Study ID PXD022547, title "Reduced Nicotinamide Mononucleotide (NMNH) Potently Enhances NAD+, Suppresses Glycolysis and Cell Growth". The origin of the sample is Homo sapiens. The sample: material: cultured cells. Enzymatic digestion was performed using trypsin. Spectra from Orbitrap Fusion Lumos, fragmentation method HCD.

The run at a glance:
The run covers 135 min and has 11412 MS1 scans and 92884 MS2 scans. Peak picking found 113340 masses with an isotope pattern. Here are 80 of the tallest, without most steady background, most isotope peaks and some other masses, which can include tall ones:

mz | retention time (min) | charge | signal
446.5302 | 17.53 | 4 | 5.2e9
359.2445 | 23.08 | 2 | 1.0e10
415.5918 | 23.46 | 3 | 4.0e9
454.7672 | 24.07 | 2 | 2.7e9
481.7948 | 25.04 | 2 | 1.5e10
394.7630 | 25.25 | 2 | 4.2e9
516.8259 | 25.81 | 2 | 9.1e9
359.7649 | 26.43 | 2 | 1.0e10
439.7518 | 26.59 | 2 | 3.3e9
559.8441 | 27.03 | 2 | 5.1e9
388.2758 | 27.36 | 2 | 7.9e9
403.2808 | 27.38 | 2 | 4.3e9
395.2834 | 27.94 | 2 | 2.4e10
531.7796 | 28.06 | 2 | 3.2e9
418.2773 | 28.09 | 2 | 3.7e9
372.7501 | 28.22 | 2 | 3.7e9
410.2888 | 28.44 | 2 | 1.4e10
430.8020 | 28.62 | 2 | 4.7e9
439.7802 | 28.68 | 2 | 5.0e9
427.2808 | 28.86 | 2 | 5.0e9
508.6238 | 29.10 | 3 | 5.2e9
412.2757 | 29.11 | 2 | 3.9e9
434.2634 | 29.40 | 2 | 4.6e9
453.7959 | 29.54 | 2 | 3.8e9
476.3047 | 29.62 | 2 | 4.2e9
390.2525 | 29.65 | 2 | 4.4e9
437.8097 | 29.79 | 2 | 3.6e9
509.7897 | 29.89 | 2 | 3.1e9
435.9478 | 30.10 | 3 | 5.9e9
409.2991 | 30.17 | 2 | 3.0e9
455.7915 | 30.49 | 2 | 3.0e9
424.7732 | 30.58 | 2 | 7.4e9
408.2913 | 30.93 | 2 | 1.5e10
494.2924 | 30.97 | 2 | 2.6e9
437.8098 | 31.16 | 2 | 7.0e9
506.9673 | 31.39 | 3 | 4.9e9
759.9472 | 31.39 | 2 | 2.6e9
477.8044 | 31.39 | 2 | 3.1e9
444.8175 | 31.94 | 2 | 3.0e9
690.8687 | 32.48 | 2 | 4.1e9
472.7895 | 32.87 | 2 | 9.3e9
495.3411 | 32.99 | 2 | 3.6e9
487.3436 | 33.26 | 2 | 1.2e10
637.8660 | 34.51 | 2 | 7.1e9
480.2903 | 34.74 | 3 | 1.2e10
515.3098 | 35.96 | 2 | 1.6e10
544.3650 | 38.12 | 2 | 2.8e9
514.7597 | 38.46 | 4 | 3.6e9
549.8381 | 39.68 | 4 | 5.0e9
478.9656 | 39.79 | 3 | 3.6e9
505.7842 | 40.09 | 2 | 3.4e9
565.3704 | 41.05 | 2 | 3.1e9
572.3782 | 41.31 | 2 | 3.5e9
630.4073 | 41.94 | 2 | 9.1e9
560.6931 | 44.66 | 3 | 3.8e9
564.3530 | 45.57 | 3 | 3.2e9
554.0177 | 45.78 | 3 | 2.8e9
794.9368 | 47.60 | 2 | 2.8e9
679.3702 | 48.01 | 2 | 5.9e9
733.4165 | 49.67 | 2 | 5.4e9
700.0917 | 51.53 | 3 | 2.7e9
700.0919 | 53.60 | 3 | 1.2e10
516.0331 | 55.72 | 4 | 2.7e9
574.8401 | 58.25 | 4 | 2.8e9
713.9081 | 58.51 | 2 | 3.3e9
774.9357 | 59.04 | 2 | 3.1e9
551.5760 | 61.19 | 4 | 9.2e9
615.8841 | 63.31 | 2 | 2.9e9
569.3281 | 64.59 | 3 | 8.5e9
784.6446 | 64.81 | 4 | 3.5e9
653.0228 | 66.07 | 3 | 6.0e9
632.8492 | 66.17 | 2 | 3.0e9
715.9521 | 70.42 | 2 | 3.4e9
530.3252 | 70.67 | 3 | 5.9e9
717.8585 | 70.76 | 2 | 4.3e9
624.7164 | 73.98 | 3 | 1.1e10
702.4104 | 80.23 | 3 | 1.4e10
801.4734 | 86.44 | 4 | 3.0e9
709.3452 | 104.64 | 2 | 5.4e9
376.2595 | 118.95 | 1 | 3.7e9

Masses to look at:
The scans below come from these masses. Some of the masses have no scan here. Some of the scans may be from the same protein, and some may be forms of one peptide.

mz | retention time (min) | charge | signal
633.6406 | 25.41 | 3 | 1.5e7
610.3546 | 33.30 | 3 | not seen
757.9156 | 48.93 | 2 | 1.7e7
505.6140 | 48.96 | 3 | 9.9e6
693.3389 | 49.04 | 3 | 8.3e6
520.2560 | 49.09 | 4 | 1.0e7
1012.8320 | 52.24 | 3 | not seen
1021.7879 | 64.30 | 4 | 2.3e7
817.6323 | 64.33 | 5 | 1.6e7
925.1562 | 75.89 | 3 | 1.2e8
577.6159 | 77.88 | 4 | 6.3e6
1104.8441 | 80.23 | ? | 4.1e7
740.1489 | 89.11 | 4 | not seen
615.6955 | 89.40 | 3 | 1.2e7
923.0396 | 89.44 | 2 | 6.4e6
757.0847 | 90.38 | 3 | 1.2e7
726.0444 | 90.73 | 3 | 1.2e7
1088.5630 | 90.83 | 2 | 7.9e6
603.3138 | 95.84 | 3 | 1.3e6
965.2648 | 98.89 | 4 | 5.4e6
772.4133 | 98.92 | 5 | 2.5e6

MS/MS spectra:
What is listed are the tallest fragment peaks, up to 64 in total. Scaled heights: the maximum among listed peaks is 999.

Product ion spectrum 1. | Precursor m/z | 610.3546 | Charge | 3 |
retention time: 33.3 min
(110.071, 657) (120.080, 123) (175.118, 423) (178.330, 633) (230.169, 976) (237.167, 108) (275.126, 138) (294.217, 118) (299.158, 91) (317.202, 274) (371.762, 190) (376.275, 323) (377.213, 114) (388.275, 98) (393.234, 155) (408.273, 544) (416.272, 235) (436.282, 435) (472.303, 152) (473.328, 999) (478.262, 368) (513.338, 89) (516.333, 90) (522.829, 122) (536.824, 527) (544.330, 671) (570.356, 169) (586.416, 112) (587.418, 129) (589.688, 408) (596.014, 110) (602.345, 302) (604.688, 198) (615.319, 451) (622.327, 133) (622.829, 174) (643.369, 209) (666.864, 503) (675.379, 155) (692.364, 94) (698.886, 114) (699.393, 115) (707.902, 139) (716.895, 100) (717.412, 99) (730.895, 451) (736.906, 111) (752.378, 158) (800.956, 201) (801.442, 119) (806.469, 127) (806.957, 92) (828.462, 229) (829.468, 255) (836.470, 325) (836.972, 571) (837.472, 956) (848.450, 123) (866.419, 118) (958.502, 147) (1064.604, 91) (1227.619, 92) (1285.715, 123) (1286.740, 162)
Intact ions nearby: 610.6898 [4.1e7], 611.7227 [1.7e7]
Fragment annotation:
* 230.169 = intact tag
* 237.167 = y(2)++
* 317.202 = b(1)
* 371.762 = y(4)++
* 376.275 = y(1)
* 388.275 = a(2)
* 416.272 = b(2)
* 436.282 = y(5)++
* 473.328 = y(2)
* 516.333 = a(3)
* 544.330 = b(3)
* 586.416 = y(3)
* 604.688 = parent-NH3+++
* 622.327 = b(9)++
* 622.829 = b(9)++ isotope
* 643.369 = y(9)++
* 698.886 = y(10)-NH3++
* 699.393 = y(10)-NH3++ isotope
* 829.468 = b(6)
* 958.502 = b(7)
* 1285.715 = y(9)
Candidate: (tmt)-SVQPTSEERIPK(tmt) 99%
Source protein: Septin-9 (SEPTIN9, Q9UHD8)

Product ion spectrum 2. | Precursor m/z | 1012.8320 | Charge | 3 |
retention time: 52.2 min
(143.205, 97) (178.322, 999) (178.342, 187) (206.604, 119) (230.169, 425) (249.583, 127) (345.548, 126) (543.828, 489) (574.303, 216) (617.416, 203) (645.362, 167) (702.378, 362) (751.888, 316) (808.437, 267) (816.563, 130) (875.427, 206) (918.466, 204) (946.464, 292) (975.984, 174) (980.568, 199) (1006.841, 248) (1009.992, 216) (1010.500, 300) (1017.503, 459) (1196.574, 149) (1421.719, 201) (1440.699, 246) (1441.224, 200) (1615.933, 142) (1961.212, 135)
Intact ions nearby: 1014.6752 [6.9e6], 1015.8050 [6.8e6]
Fragment annotation:
* 230.169 = intact tag
* 543.828 = y(8)++
* 574.303 = b(3)
* 617.416 = y(4)
* 702.378 = y(11)++
* 875.427 = b(6)
* 918.466 = a(7)
* 946.464 = b(7)
* 1009.992 = y(17)++
* 1010.500 = y(17)++ isotope
* 1017.503 = b(8)
Candidate: (tmt)-SQEATEAAPSC(cam)VGDMADTPRDAGLK(tmt) selected as M+1 90%
Source protein: Septin-9 (SEPTIN9, Q9UHD8)

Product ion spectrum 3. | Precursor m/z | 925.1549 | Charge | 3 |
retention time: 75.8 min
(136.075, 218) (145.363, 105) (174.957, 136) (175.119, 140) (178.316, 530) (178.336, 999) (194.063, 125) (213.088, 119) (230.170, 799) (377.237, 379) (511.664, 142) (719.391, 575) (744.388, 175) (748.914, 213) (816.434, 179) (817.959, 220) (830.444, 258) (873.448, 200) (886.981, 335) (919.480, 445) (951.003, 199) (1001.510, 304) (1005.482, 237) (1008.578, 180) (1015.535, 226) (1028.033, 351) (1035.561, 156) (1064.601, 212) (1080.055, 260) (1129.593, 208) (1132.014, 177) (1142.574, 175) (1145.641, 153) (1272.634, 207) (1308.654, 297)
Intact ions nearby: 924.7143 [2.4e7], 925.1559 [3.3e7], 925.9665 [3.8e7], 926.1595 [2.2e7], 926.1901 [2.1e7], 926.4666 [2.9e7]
Fragment annotation:
* 136.075 = immonium Y
* 175.119 = y(1)
* 230.170 = intact tag
* 377.237 = b(1)
* 719.391 = b(4)
* 744.388 = y(6)
* 748.914 = b(8)++
* 817.959 = y(11)++
* 830.444 = b(9)++
* 873.448 = y(7)
* 886.981 = b(10)++
* 919.480 = parent-NH3+++
* 951.003 = b(11)++
* 1001.510 = y(8)
* 1015.535 = b(12)++
* 1028.033 = y(14)++
* 1080.055 = b(13)++
* 1129.593 = b(14)++
* 1142.574 = y(16)++
Candidate: (tmt)-FINDQYEK(tmt)YLQEEVNINR 99%
Source protein: Septin-9 (SEPTIN9, Q9UHD8)

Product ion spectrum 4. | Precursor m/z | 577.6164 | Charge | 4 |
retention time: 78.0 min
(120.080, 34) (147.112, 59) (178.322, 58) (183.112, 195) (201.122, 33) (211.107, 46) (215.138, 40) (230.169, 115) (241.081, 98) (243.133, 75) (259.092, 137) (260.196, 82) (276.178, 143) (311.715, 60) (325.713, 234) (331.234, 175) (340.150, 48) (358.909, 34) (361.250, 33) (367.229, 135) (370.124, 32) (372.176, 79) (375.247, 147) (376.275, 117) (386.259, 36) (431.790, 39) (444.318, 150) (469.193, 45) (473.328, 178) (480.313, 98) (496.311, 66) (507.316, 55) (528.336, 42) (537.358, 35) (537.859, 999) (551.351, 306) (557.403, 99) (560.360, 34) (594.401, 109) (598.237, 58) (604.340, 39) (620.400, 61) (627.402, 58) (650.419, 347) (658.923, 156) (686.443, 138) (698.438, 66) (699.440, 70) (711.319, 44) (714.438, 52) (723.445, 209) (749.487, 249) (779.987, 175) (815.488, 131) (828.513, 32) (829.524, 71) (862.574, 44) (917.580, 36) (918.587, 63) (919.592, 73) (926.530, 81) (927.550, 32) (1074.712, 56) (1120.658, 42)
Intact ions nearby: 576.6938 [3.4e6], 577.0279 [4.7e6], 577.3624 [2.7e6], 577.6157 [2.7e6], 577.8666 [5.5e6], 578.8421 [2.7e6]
Fragment annotation:
* 215.138 = int LE-CO
* 230.169 = intact tag
* 241.081 = int EE-H2O
* 243.133 = int LE
* 259.092 = int EE
* 276.178 = b(3)++
* 325.713 = b(4)++
* 358.909 = y(5)+++
* 367.229 = b(1)
* 372.176 = int LEE
* 375.247 = b(5)++
* 376.275 = y(1)
* 431.790 = b(6)++
* 480.313 = b(2)
* 496.311 = b(7)++
* 507.316 = y(2)
* 537.859 = y(5)++
* 551.351 = b(3)
* 594.401 = y(6)++
* 620.400 = y(3)
* 650.419 = b(4)
* 658.923 = y(7)++
* 699.440 = int PK(tmt)LM
* 714.438 = y(8)-H2O++
* 723.445 = y(8)++
* 749.487 = b(5)
* 779.987 = y(9)++
* 829.524 = y(10)++
* 862.574 = b(6)
* 1074.712 = y(5)
* 1120.658 = b(8)
Candidate: (tmt)-HIAVVLEEIPK(tmt)LMK(tmt) 99%
Source protein: Syntaxin-binding protein 3 (STXBP3, O00186)

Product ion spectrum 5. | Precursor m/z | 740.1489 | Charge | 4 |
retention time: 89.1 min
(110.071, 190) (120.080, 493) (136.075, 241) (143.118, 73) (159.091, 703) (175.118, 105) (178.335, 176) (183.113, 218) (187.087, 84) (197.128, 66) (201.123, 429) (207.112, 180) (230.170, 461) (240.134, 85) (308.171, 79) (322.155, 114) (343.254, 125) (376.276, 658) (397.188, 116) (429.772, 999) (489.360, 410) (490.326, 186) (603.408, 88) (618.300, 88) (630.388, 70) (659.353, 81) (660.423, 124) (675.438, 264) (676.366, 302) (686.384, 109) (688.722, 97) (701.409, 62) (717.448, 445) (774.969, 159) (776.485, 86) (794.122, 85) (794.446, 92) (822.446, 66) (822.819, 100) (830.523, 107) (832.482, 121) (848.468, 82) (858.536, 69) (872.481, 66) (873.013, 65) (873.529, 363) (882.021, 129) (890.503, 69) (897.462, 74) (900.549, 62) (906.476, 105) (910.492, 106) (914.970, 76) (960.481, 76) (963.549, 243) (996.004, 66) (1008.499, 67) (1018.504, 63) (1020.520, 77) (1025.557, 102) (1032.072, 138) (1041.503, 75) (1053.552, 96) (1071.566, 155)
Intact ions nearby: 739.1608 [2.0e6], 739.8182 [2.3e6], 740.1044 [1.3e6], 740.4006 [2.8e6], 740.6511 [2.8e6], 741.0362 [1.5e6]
Fragment annotation:
* 110.071 = immonium H
* 120.080 = immonium F
* 136.075 = immonium Y
* 159.091 = immonium W
* 201.123 = a(2)
* 230.170 = intact tag
* 308.171 = int GLH
* 376.276 = y(1)
* 397.188 = b(3)-H2O
* 489.360 = y(2)
* 675.438 = y(3)
* 774.969 = y(9)++
* 776.485 = y(4)
* 832.482 = y(10)++
* 848.468 = y(17)+++
* 873.013 = y(11)-H2O++
* 882.021 = y(11)++
* 910.492 = y(18)+++
* 960.481 = b(14)-H2O++
* 963.549 = y(12)++
* 1032.072 = y(13)++
Candidate: EVWYFGLHYVDNK(tmt)GFPTWLK(tmt) 99%
Source protein: Ezrin (EZR, P15311)

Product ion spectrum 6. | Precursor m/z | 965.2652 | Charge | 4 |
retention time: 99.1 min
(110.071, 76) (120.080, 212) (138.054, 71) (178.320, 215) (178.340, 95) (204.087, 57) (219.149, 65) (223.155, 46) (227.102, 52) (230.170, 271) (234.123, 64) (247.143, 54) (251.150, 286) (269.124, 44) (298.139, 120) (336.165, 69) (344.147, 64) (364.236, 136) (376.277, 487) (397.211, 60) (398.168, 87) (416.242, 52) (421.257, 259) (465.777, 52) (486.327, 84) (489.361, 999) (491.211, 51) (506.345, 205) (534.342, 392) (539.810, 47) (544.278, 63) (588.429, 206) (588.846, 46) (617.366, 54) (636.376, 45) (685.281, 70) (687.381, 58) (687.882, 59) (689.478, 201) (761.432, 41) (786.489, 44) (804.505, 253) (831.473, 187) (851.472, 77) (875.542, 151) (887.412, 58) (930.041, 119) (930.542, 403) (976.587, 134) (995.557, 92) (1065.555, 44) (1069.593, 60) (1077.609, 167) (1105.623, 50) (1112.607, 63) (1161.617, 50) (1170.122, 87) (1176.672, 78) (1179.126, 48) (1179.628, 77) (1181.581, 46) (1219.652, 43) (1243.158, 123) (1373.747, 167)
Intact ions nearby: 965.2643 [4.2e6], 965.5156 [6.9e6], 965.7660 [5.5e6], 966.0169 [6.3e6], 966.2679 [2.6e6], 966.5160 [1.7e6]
Fragment annotation:
* 110.071 = immonium H
* 120.080 = immonium F
* 219.149 = int VF-CO
* 223.155 = a(2)
* 227.102 = int PE
* 230.170 = intact tag
* 247.143 = int VF
* 251.150 = b(2)
* 269.124 = int PGN
* 298.139 = int PEA
* 344.147 = int VED
* 364.236 = b(3)
* 376.277 = y(1)
* 397.211 = int GIPE
* 398.168 = int PGNE
* 416.242 = b(8)++
* 421.257 = b(4)
* 465.777 = b(9)++
* 486.327 = int K(tmt)Q
* 489.361 = y(2)
* 506.345 = a(5)
* 534.342 = b(5)
* 544.278 = int PEAVF
* 588.429 = y(3)
* 588.846 = b(11)++
* 617.366 = int MK(tmt)Q
* 636.376 = int FMK(tmt)
* 687.381 = y(11)++
* 687.882 = y(11)++ isotope
* 689.478 = y(4)
* 786.489 = y(5)-H2O
* 804.505 = y(5)
* 831.473 = b(8)
* 875.542 = y(6)
* 930.041 = y(13)++
* 930.542 = b(9)
* 976.587 = y(7)
* 995.557 = y(14)++
* 1077.609 = b(10)
* 1105.623 = y(8)
* 1112.607 = y(16)++
* 1170.122 = y(17)++
* 1176.672 = b(11)
* 1179.126 = b(19)++
* 1179.628 = b(19)++ isotope
* 1243.158 = b(20)++
* 1373.747 = y(11)
Candidate: LHLGIPEAVFVEDVDSFMK(tmt)QPGNETADTVLK(tmt) 99%
Source protein: Prefoldin subunit 3 (VBP1, P61758)

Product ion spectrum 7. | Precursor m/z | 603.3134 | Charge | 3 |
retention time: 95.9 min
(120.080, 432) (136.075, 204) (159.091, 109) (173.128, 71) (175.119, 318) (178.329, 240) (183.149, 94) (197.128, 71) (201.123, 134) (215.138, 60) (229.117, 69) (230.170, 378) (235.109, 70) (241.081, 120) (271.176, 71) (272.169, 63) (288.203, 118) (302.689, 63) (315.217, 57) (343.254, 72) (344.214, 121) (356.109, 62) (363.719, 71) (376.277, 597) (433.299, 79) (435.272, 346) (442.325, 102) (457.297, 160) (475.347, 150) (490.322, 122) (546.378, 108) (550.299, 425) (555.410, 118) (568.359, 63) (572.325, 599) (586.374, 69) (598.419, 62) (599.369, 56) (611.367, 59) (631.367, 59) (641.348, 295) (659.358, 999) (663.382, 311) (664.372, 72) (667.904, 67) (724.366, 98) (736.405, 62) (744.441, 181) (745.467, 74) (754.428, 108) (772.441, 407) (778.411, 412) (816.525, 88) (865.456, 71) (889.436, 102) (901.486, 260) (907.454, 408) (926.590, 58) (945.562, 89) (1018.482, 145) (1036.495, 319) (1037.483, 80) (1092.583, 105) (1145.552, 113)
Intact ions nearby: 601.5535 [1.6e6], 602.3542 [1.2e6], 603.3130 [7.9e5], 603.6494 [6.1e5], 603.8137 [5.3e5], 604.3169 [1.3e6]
Fragment annotation:
* 120.080 = immonium F
* 173.128 = int SL-CO
* 175.119 = y(1)
* 201.123 = int SL
* 229.117 = int LD
* 230.170 = intact tag
* 271.176 = y(2)-NH3
* 288.203 = y(2)
* 344.214 = b(1)
* 435.272 = y(3)
* 457.297 = b(2)
* 550.299 = y(4)
* 572.325 = b(3)
* 641.348 = b(4)-H2O
* 659.358 = b(4)
* 663.382 = y(5)
* 744.441 = a(5)
* 754.428 = b(5)-H2O
* 772.441 = b(5)
* 778.411 = y(6)
* 889.436 = y(7)-H2O
* 901.486 = b(6)
* 907.454 = y(7)
* 1018.482 = y(8)-H2O
* 1036.495 = y(8)
* 1145.552 = b(8)
Candidate: (tmt)-NLDSLEEDLDFLR 99%
Source protein: Prefoldin subunit 3 (VBP1, P61758)

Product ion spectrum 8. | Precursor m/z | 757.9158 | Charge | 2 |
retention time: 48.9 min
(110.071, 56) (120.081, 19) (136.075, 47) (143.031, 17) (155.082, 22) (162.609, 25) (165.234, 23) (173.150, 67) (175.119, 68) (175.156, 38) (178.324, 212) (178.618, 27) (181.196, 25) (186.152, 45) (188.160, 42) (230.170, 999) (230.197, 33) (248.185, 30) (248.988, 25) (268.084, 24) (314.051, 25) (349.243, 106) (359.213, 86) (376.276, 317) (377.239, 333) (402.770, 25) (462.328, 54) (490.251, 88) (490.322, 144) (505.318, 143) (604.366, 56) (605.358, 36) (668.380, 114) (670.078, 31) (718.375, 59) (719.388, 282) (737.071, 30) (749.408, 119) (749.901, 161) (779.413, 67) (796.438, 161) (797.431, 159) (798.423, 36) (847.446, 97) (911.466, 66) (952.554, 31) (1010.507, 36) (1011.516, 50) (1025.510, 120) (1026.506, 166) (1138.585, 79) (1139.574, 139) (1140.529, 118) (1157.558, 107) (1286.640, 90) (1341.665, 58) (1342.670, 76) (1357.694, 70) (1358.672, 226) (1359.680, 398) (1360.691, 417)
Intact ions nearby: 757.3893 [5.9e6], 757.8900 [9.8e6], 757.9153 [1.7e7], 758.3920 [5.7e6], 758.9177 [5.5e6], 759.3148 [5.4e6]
Fragment annotation:
* 120.081 = immonium F
* 136.075 = immonium Y
* 230.170 = intact tag
* 349.243 = a(1)
* 376.276 = y(1)
* 377.239 = b(1)
* 462.328 = a(2)
* 490.322 = b(2)
* 505.318 = y(2)
* 604.366 = b(3)
* 668.380 = y(3)
* 719.388 = b(4)
* 749.408 = parent-NH3++
* 779.413 = y(4)-NH3
* 796.438 = y(4)
* 847.446 = b(5)
* 911.466 = y(5)
* 1010.507 = b(6)
* 1025.510 = y(6)
* 1138.585 = y(7)
Candidate: (tmt)-FINDQYEK(tmt) 99%
Source protein: Septin-9 (SEPTIN9, Q9UHD8)

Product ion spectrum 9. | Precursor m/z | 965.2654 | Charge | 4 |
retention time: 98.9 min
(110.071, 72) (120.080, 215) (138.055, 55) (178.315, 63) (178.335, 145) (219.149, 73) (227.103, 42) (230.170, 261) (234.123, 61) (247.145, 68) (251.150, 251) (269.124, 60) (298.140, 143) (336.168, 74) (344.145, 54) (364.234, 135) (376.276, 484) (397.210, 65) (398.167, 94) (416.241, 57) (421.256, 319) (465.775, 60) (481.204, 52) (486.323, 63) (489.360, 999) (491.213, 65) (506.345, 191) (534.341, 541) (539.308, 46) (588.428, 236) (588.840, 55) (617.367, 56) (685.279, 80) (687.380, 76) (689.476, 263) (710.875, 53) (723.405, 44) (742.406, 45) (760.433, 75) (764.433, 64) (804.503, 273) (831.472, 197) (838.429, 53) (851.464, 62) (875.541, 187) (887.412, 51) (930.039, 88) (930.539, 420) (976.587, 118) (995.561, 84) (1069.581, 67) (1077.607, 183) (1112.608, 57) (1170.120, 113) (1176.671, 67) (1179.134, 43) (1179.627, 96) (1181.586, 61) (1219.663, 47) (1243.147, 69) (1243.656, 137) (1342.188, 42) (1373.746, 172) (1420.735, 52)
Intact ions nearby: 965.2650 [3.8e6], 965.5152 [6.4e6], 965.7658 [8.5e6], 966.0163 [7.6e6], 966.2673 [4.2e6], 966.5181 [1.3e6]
Same precursor as scan 6 and at about the same time. The peaks in common include that scan's y(6), y(7), y(11), y(11)++, y(13)++, y(14)++, y(16)++ and y(17)++.
Fragment annotation:
* 110.071 = immonium H
* 120.080 = immonium F
* 219.149 = int VF-CO
* 227.103 = int PE
* 230.170 = intact tag
* 247.145 = int VF
* 251.150 = b(2)
* 269.124 = int PGN
* 298.140 = int PEA
* 344.145 = int VED
* 364.234 = b(3)
* 376.276 = y(1)
* 397.210 = int GIPE
* 398.167 = int PGNE
* 416.241 = b(8)++
* 421.256 = b(4)
* 465.775 = b(9)++
* 486.323 = int K(tmt)Q
* 489.360 = y(2)
* 491.213 = int FVED
* 506.345 = a(5)
* 534.341 = b(5)
* 539.308 = b(10)++
* 588.428 = y(3)
* 588.840 = b(11)++
* 617.367 = int MK(tmt)Q
* 687.380 = y(11)++
* 689.476 = y(4)
* 710.875 = b(13)++
* 723.405 = int SFMK(tmt)
* 742.406 = y(12)-H2O++
* 760.433 = b(7)
* 764.433 = int FMK(tmt)Q
* 804.503 = y(5)
* 831.472 = b(8)
* 875.541 = y(6)
* 930.039 = y(13)++
* 930.539 = b(9)
* 976.587 = y(7)
* 995.561 = y(14)++
* 1077.607 = b(10)
* 1112.608 = y(16)++
* 1170.120 = y(17)++
* 1176.671 = b(11)
* 1179.134 = b(19)++
* 1179.627 = b(19)++ isotope
* 1219.663 = y(9)
* 1243.147 = b(20)++
* 1243.656 = b(20)++ isotope
* 1373.746 = y(11)
* 1420.735 = b(13)
Candidate: LHLGIPEAVFVEDVDSFMK(tmt)QPGNETADTVLK(tmt) 99%
Source protein: Prefoldin subunit 3 (VBP1, P61758)

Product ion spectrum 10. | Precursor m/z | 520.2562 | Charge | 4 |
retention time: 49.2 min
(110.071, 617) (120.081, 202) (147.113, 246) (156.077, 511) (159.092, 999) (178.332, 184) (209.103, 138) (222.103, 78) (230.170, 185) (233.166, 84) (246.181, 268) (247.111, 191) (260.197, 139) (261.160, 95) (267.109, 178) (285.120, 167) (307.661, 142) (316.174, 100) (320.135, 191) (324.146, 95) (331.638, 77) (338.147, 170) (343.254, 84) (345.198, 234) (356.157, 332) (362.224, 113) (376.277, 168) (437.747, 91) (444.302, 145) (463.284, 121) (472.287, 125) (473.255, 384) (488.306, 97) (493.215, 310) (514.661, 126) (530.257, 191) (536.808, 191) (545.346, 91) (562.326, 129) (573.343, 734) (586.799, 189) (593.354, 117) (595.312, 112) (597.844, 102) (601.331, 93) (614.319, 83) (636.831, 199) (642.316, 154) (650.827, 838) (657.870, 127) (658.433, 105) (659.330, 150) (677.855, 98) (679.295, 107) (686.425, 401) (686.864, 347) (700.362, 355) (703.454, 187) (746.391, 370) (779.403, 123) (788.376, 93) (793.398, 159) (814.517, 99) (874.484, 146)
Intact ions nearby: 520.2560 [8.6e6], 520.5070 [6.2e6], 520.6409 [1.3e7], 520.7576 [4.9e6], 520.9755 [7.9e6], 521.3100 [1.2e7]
Fragment annotation:
* 110.071 = immonium H
* 156.077 = y(1)
* 159.092 = immonium W
* 209.103 = int HA
* 230.170 = intact tag
* 247.111 = y(4)++
* 267.109 = y(2)-H2O
* 285.120 = y(2)
* 324.146 = int WH
* 338.147 = y(3)-H2O
* 345.198 = b(1)
* 356.157 = y(3)
* 473.255 = b(2)
* 493.215 = y(4)
* 530.257 = b(6)++
* 586.799 = b(7)++
* 650.827 = b(8)++
* 659.330 = b(3)
* 679.295 = y(5)
* 700.362 = b(9)++
* 788.376 = b(4)
* 793.398 = b(10)++
Candidate: (tmt)-DQWEDRIQVWHAEH 99%
Source protein: Ezrin (EZR, P15311)

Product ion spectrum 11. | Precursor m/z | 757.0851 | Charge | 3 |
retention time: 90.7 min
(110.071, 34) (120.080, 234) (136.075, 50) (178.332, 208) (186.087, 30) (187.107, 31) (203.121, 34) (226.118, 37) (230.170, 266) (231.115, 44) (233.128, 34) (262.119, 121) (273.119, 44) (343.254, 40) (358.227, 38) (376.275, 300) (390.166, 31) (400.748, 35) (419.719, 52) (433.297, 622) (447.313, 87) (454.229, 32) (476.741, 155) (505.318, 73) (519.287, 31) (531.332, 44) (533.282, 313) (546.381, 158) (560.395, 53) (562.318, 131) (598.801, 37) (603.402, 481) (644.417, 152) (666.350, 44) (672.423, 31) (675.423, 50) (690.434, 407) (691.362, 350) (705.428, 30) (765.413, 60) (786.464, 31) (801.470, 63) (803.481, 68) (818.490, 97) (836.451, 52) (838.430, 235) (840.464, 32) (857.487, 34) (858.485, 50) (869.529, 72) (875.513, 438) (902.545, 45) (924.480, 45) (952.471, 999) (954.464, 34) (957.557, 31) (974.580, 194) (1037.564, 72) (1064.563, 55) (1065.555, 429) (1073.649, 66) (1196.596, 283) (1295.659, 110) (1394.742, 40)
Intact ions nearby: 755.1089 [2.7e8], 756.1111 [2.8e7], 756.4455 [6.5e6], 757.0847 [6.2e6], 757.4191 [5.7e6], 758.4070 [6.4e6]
Fragment annotation:
* 120.080 = immonium F
* 186.087 = int GQ
* 203.121 = int MV-CO
* 230.170 = intact tag
* 231.115 = int MV
* 262.119 = int FN
* 273.119 = int GQS
* 358.227 = b(1)
* 376.275 = y(1)
* 400.748 = y(6)-H2O++
* 433.297 = y(2)
* 546.381 = y(3)
* 562.318 = b(3)
* 603.402 = y(4)
* 672.423 = y(5)-H2O
* 690.434 = y(5)
* 691.362 = b(4)
* 801.470 = y(6)-NH3
* 818.490 = y(6)
* 838.430 = b(5)
* 858.485 = y(7)-NH3
* 875.513 = y(7)
* 924.480 = a(6)
* 952.471 = b(6)
* 957.557 = y(8)-NH3
* 974.580 = y(8)
* 1037.564 = a(7)
* 1065.555 = b(7)
* 1073.649 = y(9)
* 1196.596 = b(8)
* 1295.659 = b(9)
* 1394.742 = b(10)
Candidate: (tmt)-QGFEFNIMVVGQSGLGK(tmt) 99%
Source protein: Septin-9 (SEPTIN9, Q9UHD8)

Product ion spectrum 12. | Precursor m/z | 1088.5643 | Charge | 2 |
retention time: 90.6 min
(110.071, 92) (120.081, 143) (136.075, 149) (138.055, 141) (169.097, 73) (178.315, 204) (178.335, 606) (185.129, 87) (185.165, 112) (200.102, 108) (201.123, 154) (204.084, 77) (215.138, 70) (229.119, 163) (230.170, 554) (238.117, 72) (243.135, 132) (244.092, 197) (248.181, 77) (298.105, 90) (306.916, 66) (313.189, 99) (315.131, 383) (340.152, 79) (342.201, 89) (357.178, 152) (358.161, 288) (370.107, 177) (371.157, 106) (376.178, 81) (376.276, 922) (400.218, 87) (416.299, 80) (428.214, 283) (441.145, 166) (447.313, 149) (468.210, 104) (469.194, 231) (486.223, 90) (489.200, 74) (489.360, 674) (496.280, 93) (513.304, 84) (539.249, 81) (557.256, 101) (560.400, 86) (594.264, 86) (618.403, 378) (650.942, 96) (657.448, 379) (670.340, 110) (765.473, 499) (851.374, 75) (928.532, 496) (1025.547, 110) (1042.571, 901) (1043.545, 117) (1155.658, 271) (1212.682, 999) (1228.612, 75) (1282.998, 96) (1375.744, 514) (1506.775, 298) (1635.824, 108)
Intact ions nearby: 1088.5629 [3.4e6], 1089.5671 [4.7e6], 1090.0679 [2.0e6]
Fragment annotation:
* 120.081 = immonium F
* 136.075 = immonium Y
* 185.129 = b(2)
* 200.102 = int AQ
* 201.123 = int DL-CO
* 215.138 = int LE-CO
* 229.119 = int DL
* 230.170 = intact tag
* 243.135 = int LE
* 244.092 = int QD
* 313.189 = b(3)
* 315.131 = int AQD
* 340.152 = int DLE-H2O
* 357.178 = int QDL
* 358.161 = int DLE
* 376.276 = y(1)
* 400.218 = a(4)
* 428.214 = b(4)
* 486.223 = int QDLE
* 489.200 = int DLEM
* 489.360 = y(2)
* 618.403 = y(3)
* 670.340 = b(6)
* 765.473 = y(4)
* 928.532 = y(5)
* 1025.547 = y(6)-NH3
* 1042.571 = y(6)
* 1155.658 = y(7)
* 1212.682 = y(8)
* 1375.744 = y(9)
* 1506.775 = y(10)
* 1635.824 = y(11)
Candidate: IAQDLEMYGINYFEIK(tmt) 99%
Source protein: Ezrin (EZR, P15311)

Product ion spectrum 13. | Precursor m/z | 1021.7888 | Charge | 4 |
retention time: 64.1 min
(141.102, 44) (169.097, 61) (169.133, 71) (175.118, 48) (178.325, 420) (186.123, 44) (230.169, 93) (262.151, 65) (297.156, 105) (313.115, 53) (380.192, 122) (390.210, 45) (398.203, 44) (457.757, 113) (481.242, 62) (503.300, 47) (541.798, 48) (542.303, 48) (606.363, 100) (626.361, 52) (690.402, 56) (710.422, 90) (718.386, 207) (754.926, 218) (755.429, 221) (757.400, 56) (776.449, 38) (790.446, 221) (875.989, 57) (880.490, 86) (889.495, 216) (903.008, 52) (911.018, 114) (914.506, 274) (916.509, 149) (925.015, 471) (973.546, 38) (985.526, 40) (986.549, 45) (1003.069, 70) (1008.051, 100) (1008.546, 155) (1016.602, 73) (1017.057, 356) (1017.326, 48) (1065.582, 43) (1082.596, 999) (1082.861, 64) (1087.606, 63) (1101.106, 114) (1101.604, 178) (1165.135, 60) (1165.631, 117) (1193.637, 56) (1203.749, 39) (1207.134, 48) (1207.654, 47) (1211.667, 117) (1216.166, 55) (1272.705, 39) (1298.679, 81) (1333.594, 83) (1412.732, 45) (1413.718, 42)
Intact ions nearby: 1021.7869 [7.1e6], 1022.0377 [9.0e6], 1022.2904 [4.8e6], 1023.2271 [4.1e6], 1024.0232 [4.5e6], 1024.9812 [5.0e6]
Fragment annotation:
* 141.102 = int PA-CO
* 169.097 = int PA
* 175.118 = y(1)
* 230.169 = intact tag
* 262.151 = y(2)
* 297.156 = int PAQ
* 390.210 = y(3)
* 398.203 = int PAQT
* 457.757 = y(8)++
* 481.242 = int PSPAQ
* 503.300 = y(4)
* 541.798 = y(10)++
* 542.303 = y(10)++ isotope
* 606.363 = b(8)++
* 626.361 = b(5)
* 690.402 = b(10)++
* 718.386 = y(6)
* 754.926 = b(11)++
* 755.429 = b(11)++ isotope
* 757.400 = b(6)
* 790.446 = b(12)++
* 880.490 = b(14)-H2O++
* 889.495 = b(14)++
* 914.506 = y(8)
* 916.509 = b(15)-NH3++
* 925.015 = b(15)++
* 973.546 = b(16)++
* 985.526 = y(9)
* 1008.051 = b(17)-H2O++
* 1008.546 = b(17)-NH3++
* 1017.057 = b(17)++
* 1065.582 = b(18)++
* 1082.596 = y(10)
* 1101.106 = b(19)++
* 1101.604 = b(19)++ isotope
* 1165.135 = b(20)++
* 1165.631 = b(20)++ isotope
* 1193.637 = y(11)-H2O
* 1207.134 = b(21)-NH3++
* 1298.679 = y(12)
* 1412.732 = y(13)
Candidate: RVEIQMPK(tmt)PAEAPTAPSPAQTLENSEPAPVSQLQSR 99%
Source protein: Septin-9 (SEPTIN9, Q9UHD8)

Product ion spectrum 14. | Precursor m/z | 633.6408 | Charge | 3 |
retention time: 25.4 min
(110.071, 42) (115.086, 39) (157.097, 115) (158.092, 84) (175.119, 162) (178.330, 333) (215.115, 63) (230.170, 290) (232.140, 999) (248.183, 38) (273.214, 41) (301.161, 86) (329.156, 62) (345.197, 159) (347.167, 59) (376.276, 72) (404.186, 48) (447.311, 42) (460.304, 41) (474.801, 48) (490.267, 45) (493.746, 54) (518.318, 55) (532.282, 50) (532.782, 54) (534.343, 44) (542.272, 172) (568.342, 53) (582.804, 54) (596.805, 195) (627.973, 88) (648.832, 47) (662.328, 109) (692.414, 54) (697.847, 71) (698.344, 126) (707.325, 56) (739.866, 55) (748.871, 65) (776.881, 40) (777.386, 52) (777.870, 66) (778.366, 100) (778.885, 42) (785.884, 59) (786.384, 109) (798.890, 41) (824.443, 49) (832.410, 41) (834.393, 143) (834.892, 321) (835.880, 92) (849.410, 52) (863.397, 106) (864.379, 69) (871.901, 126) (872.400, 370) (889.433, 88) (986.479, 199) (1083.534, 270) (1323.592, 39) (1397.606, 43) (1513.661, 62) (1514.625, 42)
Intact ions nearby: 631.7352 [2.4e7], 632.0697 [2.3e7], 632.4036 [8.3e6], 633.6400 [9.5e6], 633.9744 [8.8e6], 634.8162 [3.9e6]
Fragment annotation:
* 158.092 = y(1)-NH3
* 175.119 = y(1)
* 215.115 = y(2)-NH3
* 230.170 = intact tag
* 232.140 = y(2)
* 329.156 = y(3)-H2O
* 345.197 = b(1)
* 347.167 = y(3)
* 404.186 = y(4)
* 532.282 = b(6)++
* 532.782 = b(6)++ isotope
* 596.805 = b(7)++
* 627.973 = parent-NH3+++
* 662.328 = b(8)++
* 697.847 = b(9)++
* 707.325 = y(7)
* 739.866 = b(10)-NH3++
* 776.881 = b(11)++
* 777.386 = b(11)++ isotope
* 777.870 = y(13)++
* 778.366 = y(13)++ isotope
* 834.393 = b(12)++
Candidate: (tmt)-DSC(cam)GK(tmt)GEMATGN(deam)GR 99%
Source protein: Prefoldin subunit 3 (VBP1, P61758)

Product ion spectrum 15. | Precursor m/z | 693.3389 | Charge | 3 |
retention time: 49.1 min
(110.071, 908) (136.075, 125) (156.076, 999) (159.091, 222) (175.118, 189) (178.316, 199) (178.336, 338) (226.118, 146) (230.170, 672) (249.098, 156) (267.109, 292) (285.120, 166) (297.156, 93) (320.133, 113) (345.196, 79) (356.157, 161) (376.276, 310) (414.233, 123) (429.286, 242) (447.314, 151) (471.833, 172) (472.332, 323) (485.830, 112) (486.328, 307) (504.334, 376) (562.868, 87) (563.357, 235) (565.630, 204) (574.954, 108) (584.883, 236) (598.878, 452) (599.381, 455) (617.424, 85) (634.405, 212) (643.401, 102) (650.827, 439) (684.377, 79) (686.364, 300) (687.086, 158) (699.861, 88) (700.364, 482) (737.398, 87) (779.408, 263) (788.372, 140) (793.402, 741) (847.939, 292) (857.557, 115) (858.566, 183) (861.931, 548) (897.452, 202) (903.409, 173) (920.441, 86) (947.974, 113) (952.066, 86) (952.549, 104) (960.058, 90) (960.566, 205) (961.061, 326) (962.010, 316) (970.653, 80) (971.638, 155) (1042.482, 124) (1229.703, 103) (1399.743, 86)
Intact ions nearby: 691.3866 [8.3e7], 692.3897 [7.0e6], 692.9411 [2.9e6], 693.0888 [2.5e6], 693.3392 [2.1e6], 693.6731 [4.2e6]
Same neutral mass as scan 10, in a different charge state and at about the same time. Recurring here: scan 10's b(1), b(4), b(8)++, b(9)++, b(10)++, y(1), y(2) and y(3).
Fragment annotation:
* 110.071 = immonium H
* 156.076 = y(1)
* 159.091 = immonium W
* 230.170 = intact tag
* 267.109 = y(2)-H2O
* 285.120 = y(2)
* 345.196 = b(1)
* 356.157 = y(3)
* 650.827 = b(8)++
* 700.364 = b(9)++
* 788.372 = b(4)
* 793.402 = b(10)++
* 861.931 = b(11)++
* 897.452 = b(12)++
* 903.409 = b(5)
* 1042.482 = b(6)-NH3
Candidate: (tmt)-DQWEDRIQVWHAEH 99%
Source protein: Ezrin (EZR, P15311)

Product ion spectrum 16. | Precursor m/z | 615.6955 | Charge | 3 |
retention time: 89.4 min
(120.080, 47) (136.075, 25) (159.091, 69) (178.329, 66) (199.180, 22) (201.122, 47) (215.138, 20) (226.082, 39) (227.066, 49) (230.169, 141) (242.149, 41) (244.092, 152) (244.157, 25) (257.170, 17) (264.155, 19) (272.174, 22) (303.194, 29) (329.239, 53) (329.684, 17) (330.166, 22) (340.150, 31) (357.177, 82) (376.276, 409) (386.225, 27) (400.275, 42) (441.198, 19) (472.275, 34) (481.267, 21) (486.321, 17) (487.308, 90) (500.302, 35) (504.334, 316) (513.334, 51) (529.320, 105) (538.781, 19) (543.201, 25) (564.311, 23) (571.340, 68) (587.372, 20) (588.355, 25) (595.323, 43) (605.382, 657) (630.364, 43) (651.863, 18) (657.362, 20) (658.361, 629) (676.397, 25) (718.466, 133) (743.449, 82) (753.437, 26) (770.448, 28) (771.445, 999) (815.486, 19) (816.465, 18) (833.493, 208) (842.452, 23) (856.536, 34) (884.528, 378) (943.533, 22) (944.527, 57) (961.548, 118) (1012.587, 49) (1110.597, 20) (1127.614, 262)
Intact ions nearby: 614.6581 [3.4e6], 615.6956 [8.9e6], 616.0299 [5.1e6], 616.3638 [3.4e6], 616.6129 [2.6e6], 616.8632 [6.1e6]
Fragment annotation:
* 215.138 = int IT
* 230.169 = intact tag
* 242.149 = int IQ
* 244.092 = int QD
* 244.157 = y(2)-NH3++
* 303.194 = y(3)++
* 329.239 = b(1)
* 330.166 = int DIT
* 357.177 = int IQD
* 376.276 = y(1)
* 400.275 = b(2)
* 472.275 = y(6)-H2O++
* 486.321 = y(2)-H2O
* 487.308 = y(2)-NH3
* 504.334 = y(2)
* 529.320 = b(3)
* 587.372 = y(3)-H2O
* 588.355 = y(3)-NH3
* 605.382 = y(3)
* 630.364 = a(4)
* 658.361 = b(4)
* 718.466 = y(4)
* 743.449 = a(5)
* 753.437 = b(5)-H2O
* 771.445 = b(5)
* 815.486 = y(5)-H2O
* 816.465 = y(5)-NH3
* 833.493 = y(5)
* 856.536 = a(6)
* 884.528 = b(6)
* 943.533 = y(6)-H2O
* 944.527 = y(6)-NH3
* 961.548 = y(6)
* 1012.587 = b(7)
* 1110.597 = b(8)-NH3
* 1127.614 = b(8)
Candidate: (tmt)-VAEELIQDITQK(tmt) 99%
Source protein: Ezrin (EZR, P15311)

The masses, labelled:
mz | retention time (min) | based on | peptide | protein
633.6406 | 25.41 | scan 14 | (tmt)-DSC(cam)GK(tmt)GEMATGN(deam)GR | VBP1
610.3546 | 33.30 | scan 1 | (tmt)-SVQPTSEERIPK(tmt) | SEPTIN9
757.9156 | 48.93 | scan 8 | (tmt)-FINDQYEK(tmt) | SEPTIN9
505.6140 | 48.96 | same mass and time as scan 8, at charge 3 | (tmt)-FINDQYEK(tmt) | SEPTIN9
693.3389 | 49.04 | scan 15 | (tmt)-DQWEDRIQVWHAEH | EZR
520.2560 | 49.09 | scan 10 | (tmt)-DQWEDRIQVWHAEH | EZR
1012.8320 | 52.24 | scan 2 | (tmt)-SQEATEAAPSC(cam)VGDMADTPRDAGLK(tmt) selected as M+1 | SEPTIN9
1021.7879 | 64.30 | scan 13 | RVEIQMPK(tmt)PAEAPTAPSPAQTLENSEPAPVSQLQSR | SEPTIN9
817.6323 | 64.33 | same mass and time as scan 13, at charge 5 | RVEIQMPK(tmt)PAEAPTAPSPAQTLENSEPAPVSQLQSR | SEPTIN9
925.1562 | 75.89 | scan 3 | (tmt)-FINDQYEK(tmt)YLQEEVNINR | SEPTIN9
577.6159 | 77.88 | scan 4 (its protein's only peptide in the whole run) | (tmt)-HIAVVLEEIPK(tmt)LMK(tmt) | STXBP3 (rests on one peptide)
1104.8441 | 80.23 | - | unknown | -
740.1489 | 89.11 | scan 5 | EVWYFGLHYVDNK(tmt)GFPTWLK(tmt) | EZR
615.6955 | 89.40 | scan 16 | (tmt)-VAEELIQDITQK(tmt) | EZR
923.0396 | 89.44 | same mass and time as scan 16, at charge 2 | (tmt)-VAEELIQDITQK(tmt) | EZR
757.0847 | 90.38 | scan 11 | (tmt)-QGFEFNIMVVGQSGLGK(tmt) | SEPTIN9
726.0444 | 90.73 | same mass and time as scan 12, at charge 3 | IAQDLEMYGINYFEIK(tmt) | EZR
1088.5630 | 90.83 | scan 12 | IAQDLEMYGINYFEIK(tmt) | EZR
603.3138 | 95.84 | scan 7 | (tmt)-NLDSLEEDLDFLR | VBP1
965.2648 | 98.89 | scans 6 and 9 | LHLGIPEAVFVEDVDSFMK(tmt)QPGNETADTVLK(tmt) | VBP1
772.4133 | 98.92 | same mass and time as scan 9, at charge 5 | LHLGIPEAVFVEDVDSFMK(tmt)QPGNETADTVLK(tmt) | VBP1

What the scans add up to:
- Scans 1, 2, 3, 8, 11 and 13: 6 peptides of Septin-9 (SEPTIN9, Q9UHD8). These scans cover residues 187-222, 238-262, 295-311, 327-338 and 382-399 of its 586 residues.
- Scans 5, 10, 12, 15 and 16: 4 peptides of Ezrin (EZR, P15311). These scans cover residues 41-60, 89-100, 166-179 and 194-209 of its 586 residues.
- Scans 6, 7, 9 and 14: 3 peptides of Prefoldin subunit 3 (VBP1, P61758). These scans cover residues 6-19, 21-51 and 154-166 of its 197 residues.